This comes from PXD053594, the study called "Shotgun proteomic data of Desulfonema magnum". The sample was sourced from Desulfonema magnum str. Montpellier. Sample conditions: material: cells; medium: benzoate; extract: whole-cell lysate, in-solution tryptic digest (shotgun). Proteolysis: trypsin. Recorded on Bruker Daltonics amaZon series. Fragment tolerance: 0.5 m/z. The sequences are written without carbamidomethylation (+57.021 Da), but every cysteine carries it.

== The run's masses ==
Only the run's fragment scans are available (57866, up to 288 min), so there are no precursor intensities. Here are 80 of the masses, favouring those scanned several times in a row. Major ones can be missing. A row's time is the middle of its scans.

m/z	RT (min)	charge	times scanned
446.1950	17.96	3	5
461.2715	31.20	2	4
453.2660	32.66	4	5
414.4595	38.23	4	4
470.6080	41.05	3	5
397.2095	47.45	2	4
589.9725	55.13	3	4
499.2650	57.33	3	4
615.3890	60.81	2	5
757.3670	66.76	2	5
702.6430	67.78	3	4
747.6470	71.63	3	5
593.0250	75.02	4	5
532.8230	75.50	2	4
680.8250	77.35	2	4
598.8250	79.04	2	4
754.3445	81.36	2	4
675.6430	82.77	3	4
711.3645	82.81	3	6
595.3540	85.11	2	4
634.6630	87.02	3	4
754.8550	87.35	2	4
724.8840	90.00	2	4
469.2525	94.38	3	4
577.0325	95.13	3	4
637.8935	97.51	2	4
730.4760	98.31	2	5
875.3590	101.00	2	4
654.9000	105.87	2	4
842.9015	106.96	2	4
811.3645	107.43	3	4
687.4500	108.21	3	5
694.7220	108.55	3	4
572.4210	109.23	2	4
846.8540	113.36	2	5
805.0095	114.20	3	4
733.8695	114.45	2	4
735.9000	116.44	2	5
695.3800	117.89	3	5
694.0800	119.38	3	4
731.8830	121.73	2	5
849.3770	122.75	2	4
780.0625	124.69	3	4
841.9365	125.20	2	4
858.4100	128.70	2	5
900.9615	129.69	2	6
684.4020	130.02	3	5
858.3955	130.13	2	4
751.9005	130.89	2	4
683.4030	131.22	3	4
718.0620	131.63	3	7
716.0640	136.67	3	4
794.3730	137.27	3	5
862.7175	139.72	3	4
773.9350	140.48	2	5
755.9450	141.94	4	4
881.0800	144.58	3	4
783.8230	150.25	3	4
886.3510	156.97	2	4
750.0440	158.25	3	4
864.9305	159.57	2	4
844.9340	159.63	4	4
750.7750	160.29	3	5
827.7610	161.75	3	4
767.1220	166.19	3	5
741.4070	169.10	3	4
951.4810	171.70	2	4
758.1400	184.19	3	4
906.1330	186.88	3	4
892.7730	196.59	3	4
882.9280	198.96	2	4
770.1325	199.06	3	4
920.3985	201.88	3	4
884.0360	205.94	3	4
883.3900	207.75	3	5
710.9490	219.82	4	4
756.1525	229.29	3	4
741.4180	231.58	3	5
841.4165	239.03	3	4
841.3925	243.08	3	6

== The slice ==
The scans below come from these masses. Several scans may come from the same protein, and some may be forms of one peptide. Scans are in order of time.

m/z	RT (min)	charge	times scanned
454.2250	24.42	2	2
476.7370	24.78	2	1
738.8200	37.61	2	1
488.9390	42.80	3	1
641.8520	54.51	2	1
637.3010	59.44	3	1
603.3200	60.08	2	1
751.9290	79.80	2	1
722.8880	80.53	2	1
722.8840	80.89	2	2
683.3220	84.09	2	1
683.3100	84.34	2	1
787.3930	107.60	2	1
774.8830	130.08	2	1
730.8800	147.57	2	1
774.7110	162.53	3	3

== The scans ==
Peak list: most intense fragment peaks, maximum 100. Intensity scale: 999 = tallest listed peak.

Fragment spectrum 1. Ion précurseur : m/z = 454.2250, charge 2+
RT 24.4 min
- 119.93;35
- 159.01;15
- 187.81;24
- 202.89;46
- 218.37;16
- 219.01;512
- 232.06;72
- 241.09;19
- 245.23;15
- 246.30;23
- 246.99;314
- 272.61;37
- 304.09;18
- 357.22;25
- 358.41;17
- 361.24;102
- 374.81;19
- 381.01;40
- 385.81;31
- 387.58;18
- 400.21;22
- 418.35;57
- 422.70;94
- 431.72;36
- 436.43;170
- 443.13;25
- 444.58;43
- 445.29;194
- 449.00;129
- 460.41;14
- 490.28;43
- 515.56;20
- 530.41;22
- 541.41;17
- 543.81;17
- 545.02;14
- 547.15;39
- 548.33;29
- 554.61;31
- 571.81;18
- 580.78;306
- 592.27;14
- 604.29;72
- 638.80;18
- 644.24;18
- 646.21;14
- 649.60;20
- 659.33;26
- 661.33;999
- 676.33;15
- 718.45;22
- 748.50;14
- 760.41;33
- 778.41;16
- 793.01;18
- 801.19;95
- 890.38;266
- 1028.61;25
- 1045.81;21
Explained peaks: y2 232.06; y3 361.24; y4 490.28; y5 604.29; y6 661.33; y7 760.41; b2 246.99; b4 418.35; b5 547.15; b6 676.33; b4-H2O 400.21; b5-NH3 530.41; b6-NH3 659.33; a2 219.01; parent-H2O++ 445.29
Peptide: FVGNEEGR, very strong
Source protein: Glutamate synthase (NADPH), homotetrameric (dnm_073720, A0A975BU42)

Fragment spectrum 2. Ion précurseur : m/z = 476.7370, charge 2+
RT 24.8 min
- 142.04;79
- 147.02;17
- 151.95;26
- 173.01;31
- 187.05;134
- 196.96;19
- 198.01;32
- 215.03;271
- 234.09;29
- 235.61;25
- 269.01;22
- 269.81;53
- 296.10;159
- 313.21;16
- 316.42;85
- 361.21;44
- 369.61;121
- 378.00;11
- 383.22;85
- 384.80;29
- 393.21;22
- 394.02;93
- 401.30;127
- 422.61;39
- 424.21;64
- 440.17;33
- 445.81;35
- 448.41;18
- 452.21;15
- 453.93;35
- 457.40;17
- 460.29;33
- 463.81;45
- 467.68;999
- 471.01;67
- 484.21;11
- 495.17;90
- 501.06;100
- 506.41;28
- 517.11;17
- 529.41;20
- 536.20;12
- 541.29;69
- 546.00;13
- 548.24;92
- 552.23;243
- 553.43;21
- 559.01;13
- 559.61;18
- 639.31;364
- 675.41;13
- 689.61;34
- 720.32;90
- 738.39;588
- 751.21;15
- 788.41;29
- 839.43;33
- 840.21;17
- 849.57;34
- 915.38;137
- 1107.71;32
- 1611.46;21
Explained peaks: y1 147.02; y2 234.09; y3 394.02; y4 495.17; y5 552.23; y6 639.31; y7 738.39; y7++ 369.61; y8 839.43; b2 215.03; b4 401.30; y7-H2O 720.32; b3-H2O 296.10; b4-H2O 383.22; b5-H2O 440.17; b6-H2O 541.29; b8-H2O 788.41; a2 187.05; parent-H2O++ 467.68; y5 M+1 553.43
Peptide: ITVSGTCSK, very strong
Source protein: DUF4114 (dnm_005990, A0A975GKK0)

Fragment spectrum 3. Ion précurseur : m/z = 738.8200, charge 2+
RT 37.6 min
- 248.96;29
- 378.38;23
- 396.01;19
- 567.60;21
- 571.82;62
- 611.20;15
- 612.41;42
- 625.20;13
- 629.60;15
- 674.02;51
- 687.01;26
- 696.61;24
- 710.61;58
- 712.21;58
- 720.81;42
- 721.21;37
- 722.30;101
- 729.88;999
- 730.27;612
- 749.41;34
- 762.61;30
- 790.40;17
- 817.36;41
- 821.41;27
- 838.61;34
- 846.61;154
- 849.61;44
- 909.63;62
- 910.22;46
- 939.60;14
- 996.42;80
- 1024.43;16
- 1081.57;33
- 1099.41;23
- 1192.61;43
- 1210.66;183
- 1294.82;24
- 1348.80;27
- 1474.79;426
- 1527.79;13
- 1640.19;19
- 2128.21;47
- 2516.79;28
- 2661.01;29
Explained peaks: y6 710.61; y7 838.61; y8 909.63; y10 1081.57; y11 1210.66; y7-NH3 821.41; y11-H2O 1192.61; b3-H2O 378.38; b7-H2O 749.41; b8-NH3 849.61; b9-NH3 996.42; parent-H2O++ 729.88
Peptide: EHEGDAQVFSETK, very strong
Source protein: DUF4114 (dnm_005990, A0A975GKK0)

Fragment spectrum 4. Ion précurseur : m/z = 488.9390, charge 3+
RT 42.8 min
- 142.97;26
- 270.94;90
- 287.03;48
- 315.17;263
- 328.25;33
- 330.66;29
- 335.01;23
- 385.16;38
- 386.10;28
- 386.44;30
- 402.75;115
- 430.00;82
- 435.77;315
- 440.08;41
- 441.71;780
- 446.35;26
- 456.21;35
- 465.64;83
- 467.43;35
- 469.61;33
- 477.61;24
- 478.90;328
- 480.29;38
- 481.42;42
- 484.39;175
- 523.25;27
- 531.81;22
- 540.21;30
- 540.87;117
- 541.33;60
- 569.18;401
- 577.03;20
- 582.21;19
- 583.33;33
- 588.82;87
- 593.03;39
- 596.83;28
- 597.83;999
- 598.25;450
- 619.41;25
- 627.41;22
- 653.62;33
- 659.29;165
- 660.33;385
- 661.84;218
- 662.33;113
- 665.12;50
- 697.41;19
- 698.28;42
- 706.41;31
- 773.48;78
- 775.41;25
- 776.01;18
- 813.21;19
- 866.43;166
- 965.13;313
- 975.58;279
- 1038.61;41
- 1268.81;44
Explained peaks: y8 866.43; y9++ 484.39; y10++ 540.87; y11++ 569.18; y12++ 597.83; y13++ 661.84; y13+++ 441.71; y14+++ 465.64; b2 142.97; b3 270.94; b4 328.25; y12-H2O++ 588.82; y13-H2O+++ 435.77; b6-H2O 480.29
Peptide: AAQGGLTPTSGHVIR, very strong
Source protein: Trimethylamine methyltransferase family protein (dnm_012050, A0A975GL47)

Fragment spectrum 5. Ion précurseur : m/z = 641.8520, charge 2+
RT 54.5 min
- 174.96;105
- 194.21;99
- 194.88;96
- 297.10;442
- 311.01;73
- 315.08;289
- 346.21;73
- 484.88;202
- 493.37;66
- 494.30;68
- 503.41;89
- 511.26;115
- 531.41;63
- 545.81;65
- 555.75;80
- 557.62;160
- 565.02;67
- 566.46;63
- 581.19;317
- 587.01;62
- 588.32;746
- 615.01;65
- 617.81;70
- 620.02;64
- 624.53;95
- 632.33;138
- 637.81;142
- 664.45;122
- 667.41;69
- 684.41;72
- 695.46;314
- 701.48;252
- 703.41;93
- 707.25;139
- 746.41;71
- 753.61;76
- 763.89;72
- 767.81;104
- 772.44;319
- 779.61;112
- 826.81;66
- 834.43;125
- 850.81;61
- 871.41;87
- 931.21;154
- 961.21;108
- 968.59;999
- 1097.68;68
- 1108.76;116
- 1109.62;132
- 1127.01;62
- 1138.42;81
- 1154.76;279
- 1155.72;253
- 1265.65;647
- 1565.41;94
Explained peaks: y1 174.96; y4 531.41; y5 588.32; y6 701.48; y7 772.44; y8 871.41; y9 968.59; y9++ 484.88; y10 1097.68; y11 1154.76; b3 315.08; b5 511.26; b7 695.46; b11 1108.76; y6-NH3 684.41; b3-H2O 297.10; b5-H2O 493.37; b5-NH3 494.30; a7 667.41; y11 M+1 1155.72
Peptide: KGEPVAIGNLER, very strong
Source protein: Glutamate synthase (NADPH), homotetrameric (dnm_073720, A0A975BU42)

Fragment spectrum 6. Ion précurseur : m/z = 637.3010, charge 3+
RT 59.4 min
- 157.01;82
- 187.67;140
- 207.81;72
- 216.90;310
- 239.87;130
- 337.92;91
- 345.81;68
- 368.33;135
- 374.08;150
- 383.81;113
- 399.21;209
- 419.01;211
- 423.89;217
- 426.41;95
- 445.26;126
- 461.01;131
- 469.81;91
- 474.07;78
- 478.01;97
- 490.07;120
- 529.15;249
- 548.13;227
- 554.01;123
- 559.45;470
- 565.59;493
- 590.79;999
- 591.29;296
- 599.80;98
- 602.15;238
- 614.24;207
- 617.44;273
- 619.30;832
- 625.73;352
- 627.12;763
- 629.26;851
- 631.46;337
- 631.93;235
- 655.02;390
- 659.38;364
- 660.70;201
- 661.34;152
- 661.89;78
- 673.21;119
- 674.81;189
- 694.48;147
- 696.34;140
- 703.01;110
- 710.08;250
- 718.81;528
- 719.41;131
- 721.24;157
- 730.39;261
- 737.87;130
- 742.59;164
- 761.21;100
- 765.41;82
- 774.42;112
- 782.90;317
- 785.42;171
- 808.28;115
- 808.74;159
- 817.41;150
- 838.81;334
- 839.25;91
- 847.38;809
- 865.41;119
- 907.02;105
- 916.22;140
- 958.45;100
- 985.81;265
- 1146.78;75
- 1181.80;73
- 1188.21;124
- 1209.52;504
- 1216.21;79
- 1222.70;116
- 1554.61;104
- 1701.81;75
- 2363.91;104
Explained peaks: y2 337.92; y5 694.48; y6 808.28; y9++ 590.79; y10++ 655.02; y11++ 718.81; y12++ 782.90; y13++ 847.38; b2 216.90; b3 345.81; b4 474.07; b5 602.15; b11++ 673.21; y1-H2O 157.01; y4-NH3 548.13; y11-H2O++ 710.08; b10-H2O++ 599.80; b12-H2O++ 721.24; b13-H2O 1554.61; b8++ or y7++ 478.01; y13+++ or y4 565.59; b6 or b12++ 730.39; parent-H2O+++ 631.46
Peptide: SEEQQKPQFNENLYR, very strong
Source protein: DNA-directed RNA polymerase subunit alpha (rpoA, A0A975BHA2)

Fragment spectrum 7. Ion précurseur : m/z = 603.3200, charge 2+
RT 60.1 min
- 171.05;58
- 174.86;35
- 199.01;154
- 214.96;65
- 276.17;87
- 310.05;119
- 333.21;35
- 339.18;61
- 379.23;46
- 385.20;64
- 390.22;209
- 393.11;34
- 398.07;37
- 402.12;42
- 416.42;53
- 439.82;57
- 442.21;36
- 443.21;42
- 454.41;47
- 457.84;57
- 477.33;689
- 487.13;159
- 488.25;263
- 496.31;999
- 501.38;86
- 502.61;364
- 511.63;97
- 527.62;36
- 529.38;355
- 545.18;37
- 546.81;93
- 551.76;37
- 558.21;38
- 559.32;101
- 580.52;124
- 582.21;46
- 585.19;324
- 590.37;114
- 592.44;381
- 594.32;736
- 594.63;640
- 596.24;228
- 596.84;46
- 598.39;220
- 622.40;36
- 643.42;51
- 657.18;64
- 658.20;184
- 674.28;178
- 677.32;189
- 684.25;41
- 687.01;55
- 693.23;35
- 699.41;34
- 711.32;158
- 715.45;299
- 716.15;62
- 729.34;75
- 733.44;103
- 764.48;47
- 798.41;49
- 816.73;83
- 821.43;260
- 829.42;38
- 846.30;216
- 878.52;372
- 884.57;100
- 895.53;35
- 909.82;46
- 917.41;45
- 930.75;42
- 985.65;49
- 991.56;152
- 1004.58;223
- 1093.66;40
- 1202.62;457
Explained peaks: y2 276.17; y3 390.22; y4 477.33; y5 590.37; y6 677.32; y6++ 339.18; y7 764.48; y8 821.43; y9 878.52; y9++ 439.82; y10 991.56; y10++ 496.31; y11++ 546.81; b4 385.20; b5 442.21; b6 529.38; b8 729.34; b7-H2O 598.39; b9-H2O 798.41; a6 501.38; parent-H2O++ 594.32
Peptide: LTIGGSSISNTR, very strong
Source protein: DUF4114 (dnm_005990, A0A975GKK0)

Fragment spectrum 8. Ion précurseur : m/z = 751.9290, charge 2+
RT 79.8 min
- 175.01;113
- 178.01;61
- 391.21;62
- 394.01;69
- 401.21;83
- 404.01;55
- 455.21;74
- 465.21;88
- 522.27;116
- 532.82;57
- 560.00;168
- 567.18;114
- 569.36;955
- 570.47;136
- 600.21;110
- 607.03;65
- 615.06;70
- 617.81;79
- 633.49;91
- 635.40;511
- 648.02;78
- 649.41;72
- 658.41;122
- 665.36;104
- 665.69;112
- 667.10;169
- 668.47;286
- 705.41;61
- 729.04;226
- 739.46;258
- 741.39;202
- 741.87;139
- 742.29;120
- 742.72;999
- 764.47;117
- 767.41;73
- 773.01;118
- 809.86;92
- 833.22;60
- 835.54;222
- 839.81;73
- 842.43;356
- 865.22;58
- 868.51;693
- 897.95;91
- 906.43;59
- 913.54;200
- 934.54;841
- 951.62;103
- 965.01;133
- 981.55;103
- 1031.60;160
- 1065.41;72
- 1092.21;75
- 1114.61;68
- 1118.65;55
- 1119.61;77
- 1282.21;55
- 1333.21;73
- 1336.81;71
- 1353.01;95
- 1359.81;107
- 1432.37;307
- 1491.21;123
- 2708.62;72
Explained peaks: y1 175.01; y5 569.36; y6 668.47; y7 739.46; y8 868.51; y9 981.55; y10 1118.65; y10++ 560.00; y11++ 617.81; y12++ 667.10; b5 522.27; b6 635.40; b7 764.47; b8 835.54; b9 934.54; b10 1031.60; b11++ 567.18; b13++ 665.36; y4-NH3 455.21; b11-H2O 1114.61; parent-H2O++ 742.72; y5 M+1 570.47
Peptide: AVVDHIEAVPTPVR, very strong
Source protein: DUF4114 (dnm_005990, A0A975GKK0)

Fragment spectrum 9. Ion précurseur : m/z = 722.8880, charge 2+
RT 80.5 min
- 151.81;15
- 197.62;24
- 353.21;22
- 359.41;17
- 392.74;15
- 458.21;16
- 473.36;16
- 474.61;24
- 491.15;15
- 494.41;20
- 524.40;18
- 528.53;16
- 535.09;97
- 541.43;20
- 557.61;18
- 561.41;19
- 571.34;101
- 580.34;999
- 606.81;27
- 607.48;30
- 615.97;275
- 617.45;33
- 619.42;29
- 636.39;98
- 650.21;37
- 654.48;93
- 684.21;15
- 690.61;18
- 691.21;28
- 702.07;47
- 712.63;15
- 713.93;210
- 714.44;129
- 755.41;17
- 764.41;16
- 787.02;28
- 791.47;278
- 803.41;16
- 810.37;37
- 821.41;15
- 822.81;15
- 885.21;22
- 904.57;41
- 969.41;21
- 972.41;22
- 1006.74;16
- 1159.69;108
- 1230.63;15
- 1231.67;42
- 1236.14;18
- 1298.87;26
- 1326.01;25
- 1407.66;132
Explained peaks: y4 473.36; y6 617.45; y8 791.47; y9 904.57; y12 1159.69; y12++ 580.34; y13++ 615.97; b6 541.43; b7 654.48; b14 1298.87; y12-H2O++ 571.34; y13-H2O++ 606.81; b7-H2O 636.39; b9-H2O 810.37; parent-H2O++ 713.93
Peptide: ITAPGTISSGSLNVK, very strong
Source protein: DUF4114 (dnm_005990, A0A975GKK0)

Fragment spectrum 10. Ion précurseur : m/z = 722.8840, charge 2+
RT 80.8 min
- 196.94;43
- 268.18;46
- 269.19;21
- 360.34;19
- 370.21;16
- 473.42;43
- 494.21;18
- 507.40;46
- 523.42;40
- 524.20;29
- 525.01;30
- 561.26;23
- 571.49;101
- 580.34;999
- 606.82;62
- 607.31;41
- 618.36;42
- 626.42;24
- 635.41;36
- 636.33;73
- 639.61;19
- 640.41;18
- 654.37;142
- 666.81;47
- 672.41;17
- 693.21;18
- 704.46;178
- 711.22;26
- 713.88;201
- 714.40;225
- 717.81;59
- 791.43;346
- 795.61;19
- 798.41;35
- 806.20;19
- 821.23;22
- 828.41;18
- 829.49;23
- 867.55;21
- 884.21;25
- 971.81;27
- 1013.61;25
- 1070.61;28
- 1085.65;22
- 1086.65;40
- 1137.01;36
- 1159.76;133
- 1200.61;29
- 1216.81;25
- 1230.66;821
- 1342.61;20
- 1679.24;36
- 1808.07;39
The same precursor as scan 9 and at about the same time. The peaks in common include that scan's b7, y4, y8, y12 and y12++.
Explained peaks: y3 360.34; y4 473.42; y7 704.46; y8 791.43; y12 1159.76; y12++ 580.34; y13 1230.66; b7 654.37; b9 828.41; b12 1085.65; y12-H2O++ 571.49; y13-H2O++ 606.82; b3-H2O 268.18; b7-H2O 636.33; b10-H2O 867.55; a7 626.42; parent-H2O++ 713.88
Peptide: ITAPGTISSGSLNVK, very strong
Source protein: DUF4114 (dnm_005990, A0A975GKK0)

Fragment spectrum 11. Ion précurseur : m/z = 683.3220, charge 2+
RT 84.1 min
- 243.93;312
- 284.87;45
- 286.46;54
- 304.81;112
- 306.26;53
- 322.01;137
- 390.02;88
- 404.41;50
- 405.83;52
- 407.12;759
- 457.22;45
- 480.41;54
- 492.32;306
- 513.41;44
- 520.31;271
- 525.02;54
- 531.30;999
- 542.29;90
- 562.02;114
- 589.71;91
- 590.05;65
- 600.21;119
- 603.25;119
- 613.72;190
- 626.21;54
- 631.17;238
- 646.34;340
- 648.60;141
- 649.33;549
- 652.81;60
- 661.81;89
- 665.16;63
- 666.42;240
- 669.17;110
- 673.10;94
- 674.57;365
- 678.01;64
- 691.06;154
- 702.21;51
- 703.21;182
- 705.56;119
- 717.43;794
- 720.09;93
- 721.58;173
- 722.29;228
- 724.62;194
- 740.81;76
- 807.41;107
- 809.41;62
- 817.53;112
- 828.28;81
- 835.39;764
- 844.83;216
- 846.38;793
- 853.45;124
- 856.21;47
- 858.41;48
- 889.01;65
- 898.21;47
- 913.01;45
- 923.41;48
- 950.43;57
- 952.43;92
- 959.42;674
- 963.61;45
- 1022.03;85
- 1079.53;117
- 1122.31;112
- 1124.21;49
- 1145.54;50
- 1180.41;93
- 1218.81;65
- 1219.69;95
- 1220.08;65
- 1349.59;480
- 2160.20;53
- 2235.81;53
Explained peaks: y5 531.30; y6 646.34; y7 717.43; y8 846.38; y9 959.42; y9++ 480.41; y10++ 562.02; b2 243.93; b3 407.12; b4 520.31; b5 649.33; b7 835.39; b11 1219.69; y5-H2O 513.41; b5-H2O 631.17; b6-H2O 702.21; b10-NH3 1145.54; a4 492.32; a7 807.41; parent-H2O++ 674.57
Peptide: WGYIEADPETGK, very strong
Source protein: Glutamate synthase (NADPH), homotetrameric (dnm_073720, A0A975BU42)

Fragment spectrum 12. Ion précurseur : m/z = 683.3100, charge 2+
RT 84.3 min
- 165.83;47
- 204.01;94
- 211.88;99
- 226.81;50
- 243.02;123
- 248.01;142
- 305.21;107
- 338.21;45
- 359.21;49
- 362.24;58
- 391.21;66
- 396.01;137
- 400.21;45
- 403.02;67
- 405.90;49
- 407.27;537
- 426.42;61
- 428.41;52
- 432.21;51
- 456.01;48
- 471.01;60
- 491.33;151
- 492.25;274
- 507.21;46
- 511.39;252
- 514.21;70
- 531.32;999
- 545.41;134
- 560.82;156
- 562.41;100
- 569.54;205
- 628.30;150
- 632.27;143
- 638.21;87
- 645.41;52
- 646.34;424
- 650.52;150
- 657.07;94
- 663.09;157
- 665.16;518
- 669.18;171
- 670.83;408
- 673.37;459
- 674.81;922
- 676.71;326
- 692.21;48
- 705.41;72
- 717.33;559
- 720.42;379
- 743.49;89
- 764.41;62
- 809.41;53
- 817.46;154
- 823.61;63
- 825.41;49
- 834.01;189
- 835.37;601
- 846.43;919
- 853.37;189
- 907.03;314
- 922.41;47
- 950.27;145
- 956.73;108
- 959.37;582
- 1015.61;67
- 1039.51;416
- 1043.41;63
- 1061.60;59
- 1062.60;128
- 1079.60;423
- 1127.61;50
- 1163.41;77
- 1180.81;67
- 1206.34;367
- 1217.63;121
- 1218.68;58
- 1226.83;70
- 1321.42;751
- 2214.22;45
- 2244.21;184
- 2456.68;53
The same precursor as scan 11 and at about the same time. The peaks in common include scan 11's b3, b7, y5, y6, y7, y8 and y9.
Explained peaks: y2 204.01; y3 305.21; y5 531.32; y6 646.34; y7 717.33; y7++ 359.21; y8 846.43; y9 959.37; b3 407.27; b6 720.42; b7 835.37; b9 1061.60; y5-NH3 514.21; y6-H2O 628.30; b5-NH3 632.27; b7-H2O 817.46; b9-H2O 1043.41; a4 492.25; parent-H2O++ 674.81
Peptide: WGYIEADPETGK, very strong
Source protein: Glutamate synthase (NADPH), homotetrameric (dnm_073720, A0A975BU42)

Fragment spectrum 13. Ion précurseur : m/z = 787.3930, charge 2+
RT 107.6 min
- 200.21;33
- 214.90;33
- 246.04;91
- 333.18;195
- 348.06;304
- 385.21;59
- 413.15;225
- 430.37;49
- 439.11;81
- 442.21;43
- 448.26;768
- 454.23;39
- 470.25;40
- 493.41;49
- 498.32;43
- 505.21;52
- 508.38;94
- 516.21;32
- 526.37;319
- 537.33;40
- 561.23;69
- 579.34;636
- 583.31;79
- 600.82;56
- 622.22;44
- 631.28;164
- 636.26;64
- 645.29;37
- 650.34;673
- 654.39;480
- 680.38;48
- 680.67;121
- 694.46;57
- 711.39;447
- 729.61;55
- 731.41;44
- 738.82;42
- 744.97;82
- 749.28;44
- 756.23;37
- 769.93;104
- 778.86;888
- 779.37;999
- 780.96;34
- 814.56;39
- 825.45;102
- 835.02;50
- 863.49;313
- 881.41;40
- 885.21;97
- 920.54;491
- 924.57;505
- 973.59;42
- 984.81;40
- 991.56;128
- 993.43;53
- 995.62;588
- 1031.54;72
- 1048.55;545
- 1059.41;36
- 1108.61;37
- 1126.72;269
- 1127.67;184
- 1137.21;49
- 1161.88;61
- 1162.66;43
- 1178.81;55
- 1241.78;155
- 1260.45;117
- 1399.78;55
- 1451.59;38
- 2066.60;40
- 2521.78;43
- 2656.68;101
Explained peaks: y2 246.04; y3 333.18; y4 448.26; y5 579.34; y6 650.34; y7 749.28; y8 863.49; y9 920.54; y10 991.56; y11 1048.55; y13++ 631.28; y14++ 680.67; b4 413.15; b5 526.37; b6 583.31; b7 654.39; b8 711.39; b9 825.45; b10 924.57; b11 995.62; b12 1126.72; b13 1241.78; b15 1399.78; y4-H2O 430.37; y5-H2O 561.23; y7-H2O 731.41; y10-H2O 973.59; y11-NH3 1031.54; b5-H2O 508.38; b8-NH3 694.46; b12-H2O 1108.61; a4 385.21; a5 498.32; parent-H2O++ 778.86; parent-NH3++ 779.37; b12 M+1 1127.67
Peptide: DVVVLGAGNVAMDSAR, very strong
Source protein: Glutamate synthase (NADPH), homotetrameric (dnm_073720, A0A975BU42)

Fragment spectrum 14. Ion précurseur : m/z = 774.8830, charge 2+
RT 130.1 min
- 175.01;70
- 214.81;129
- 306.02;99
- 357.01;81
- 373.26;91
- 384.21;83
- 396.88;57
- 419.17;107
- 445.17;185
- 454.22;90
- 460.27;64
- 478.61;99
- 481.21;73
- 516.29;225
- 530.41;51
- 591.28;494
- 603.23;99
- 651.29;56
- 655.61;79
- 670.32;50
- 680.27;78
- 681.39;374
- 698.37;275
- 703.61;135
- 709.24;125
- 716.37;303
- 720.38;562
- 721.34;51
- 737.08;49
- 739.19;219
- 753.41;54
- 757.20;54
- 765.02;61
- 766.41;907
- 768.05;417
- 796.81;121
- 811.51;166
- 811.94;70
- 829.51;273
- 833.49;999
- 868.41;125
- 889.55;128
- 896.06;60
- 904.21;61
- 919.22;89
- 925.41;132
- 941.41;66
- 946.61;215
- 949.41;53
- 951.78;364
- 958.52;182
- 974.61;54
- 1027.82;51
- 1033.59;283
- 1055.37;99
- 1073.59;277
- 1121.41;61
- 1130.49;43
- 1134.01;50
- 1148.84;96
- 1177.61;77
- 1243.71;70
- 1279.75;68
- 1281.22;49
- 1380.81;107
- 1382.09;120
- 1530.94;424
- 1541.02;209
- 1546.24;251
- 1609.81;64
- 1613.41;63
Explained peaks: y3 419.17; y5 591.28; y6 720.38; y7 833.49; y8 946.61; y9 1033.59; y11 1279.75; y12 1380.81; b5 516.29; b6 603.23; b7 716.37; b8 829.51; b9 958.52; b10 1073.59; b11 1130.49; b12 1243.71; b4-NH3 384.21; b7-H2O 698.37; b8-H2O 811.51; a4 373.26; y6 M+1 721.34
Peptide: APTMDSLIEDGIMR, very strong
Source protein: DUF4114 (dnm_005990, A0A975GKK0)

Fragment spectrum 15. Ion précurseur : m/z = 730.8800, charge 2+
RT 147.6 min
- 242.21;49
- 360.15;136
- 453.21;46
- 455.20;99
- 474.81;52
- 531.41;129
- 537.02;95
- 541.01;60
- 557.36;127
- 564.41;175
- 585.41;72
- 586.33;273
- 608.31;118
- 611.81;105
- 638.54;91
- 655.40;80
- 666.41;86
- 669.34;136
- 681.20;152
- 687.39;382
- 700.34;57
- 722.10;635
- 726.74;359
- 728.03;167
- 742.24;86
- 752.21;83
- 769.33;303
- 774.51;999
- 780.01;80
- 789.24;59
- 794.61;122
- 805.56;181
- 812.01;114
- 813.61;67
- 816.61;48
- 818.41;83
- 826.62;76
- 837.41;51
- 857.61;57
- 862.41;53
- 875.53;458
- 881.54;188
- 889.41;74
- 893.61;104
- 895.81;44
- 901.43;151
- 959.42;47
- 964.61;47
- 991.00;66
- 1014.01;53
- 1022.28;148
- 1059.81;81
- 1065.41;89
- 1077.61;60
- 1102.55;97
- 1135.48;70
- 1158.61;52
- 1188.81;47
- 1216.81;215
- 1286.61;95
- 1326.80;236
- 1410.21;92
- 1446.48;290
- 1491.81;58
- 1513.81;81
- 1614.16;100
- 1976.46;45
Explained peaks: y5 564.41; y7 774.51; y8 875.53; y11 1216.81; b5 586.33; b6 687.39; b11 1158.61; b12 1286.61; y8-H2O 857.61; b4-H2O 455.20; b6-H2O 669.34; b3 or y3 360.15; parent-H2O++ 722.10
Peptide: IMDLLTPIGFGQR, very strong
Source protein: Transcription termination factor Rho (rho, A0A975BNJ8)

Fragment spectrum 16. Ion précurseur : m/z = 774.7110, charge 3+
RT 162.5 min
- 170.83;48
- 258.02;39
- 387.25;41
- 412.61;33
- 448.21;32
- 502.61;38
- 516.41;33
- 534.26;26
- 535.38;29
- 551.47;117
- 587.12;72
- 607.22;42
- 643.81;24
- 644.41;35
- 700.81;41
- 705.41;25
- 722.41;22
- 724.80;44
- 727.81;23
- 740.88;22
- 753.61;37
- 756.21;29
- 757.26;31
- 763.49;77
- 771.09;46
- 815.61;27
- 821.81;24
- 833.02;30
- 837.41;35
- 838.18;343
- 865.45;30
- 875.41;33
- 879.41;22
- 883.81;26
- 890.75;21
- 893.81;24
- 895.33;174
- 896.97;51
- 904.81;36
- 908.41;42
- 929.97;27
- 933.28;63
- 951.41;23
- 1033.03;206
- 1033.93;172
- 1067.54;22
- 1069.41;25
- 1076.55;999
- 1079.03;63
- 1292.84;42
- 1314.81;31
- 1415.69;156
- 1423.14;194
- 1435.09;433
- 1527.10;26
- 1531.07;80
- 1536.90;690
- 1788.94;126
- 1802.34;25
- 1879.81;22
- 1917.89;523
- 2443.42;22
Explained peaks: y10++ 551.47; y12++ 643.81; y13 1415.69; y15++ 838.18; y16 1788.94; y16++ 895.33; y17 1917.89; y18++ 1033.03; y19++ 1076.55; b3 258.02; b5 534.26; b13++ 724.80; y19-H2O++ 1067.54; b4-H2O 387.25; b5-H2O 516.41; a8 879.41
Peptide: GISFEIMEEIADISSEESHAK, very strong
Source protein: Cyclic nucleotide-binding domain-containing protein (dnm_000340, A0A975GJY1)

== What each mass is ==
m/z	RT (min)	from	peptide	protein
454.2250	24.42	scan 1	FVGNEEGR	Glutamate synthase (NADPH), homotetrameric (A0A975BU42)
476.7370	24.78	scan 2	ITVSGTCSK	DUF4114 (A0A975GKK0)
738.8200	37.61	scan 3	EHEGDAQVFSETK	DUF4114 (A0A975GKK0)
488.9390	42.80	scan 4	AAQGGLTPTSGHVIR	Trimethylamine methyltransferase family protein (A0A975GL47)
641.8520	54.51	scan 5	KGEPVAIGNLER	Glutamate synthase (NADPH), homotetrameric (A0A975BU42)
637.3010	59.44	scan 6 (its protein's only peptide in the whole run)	SEEQQKPQFNENLYR	rpoA (rests on one peptide)
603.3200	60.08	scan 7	LTIGGSSISNTR	DUF4114 (A0A975GKK0)
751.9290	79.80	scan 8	AVVDHIEAVPTPVR	DUF4114 (A0A975GKK0)
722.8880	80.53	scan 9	ITAPGTISSGSLNVK	DUF4114 (A0A975GKK0)
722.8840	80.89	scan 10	ITAPGTISSGSLNVK	DUF4114 (A0A975GKK0)
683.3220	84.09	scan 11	WGYIEADPETGK	Glutamate synthase (NADPH), homotetrameric (A0A975BU42)
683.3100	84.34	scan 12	WGYIEADPETGK	Glutamate synthase (NADPH), homotetrameric (A0A975BU42)
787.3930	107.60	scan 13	DVVVLGAGNVAMDSAR	Glutamate synthase (NADPH), homotetrameric (A0A975BU42)
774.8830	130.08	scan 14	APTMDSLIEDGIMR	DUF4114 (A0A975GKK0)
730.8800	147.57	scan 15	IMDLLTPIGFGQR	rho
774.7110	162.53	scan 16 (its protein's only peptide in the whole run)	GISFEIMEEIADISSEESHAK	Cyclic nucleotide-binding domain-containing protein (A0A975GJY1) (rests on one peptide)

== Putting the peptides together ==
- Scans 1, 5, 11, 12 and 13: 4 peptides of Glutamate synthase (NADPH), homotetrameric (dnm_073720, A0A975BU42). These scans cover residues 113-124, 288-303, 350-357 and 418-429 of its 470 residues.
- Scans 2, 3, 7, 8, 9, 10 and 14: 6 peptides of DUF4114 (dnm_005990, A0A975GKK0). These scans cover residues 119-133, 204-215, 571-579, 1322-1335, 1349-1362 and 1434-1446 of its 1544 residues.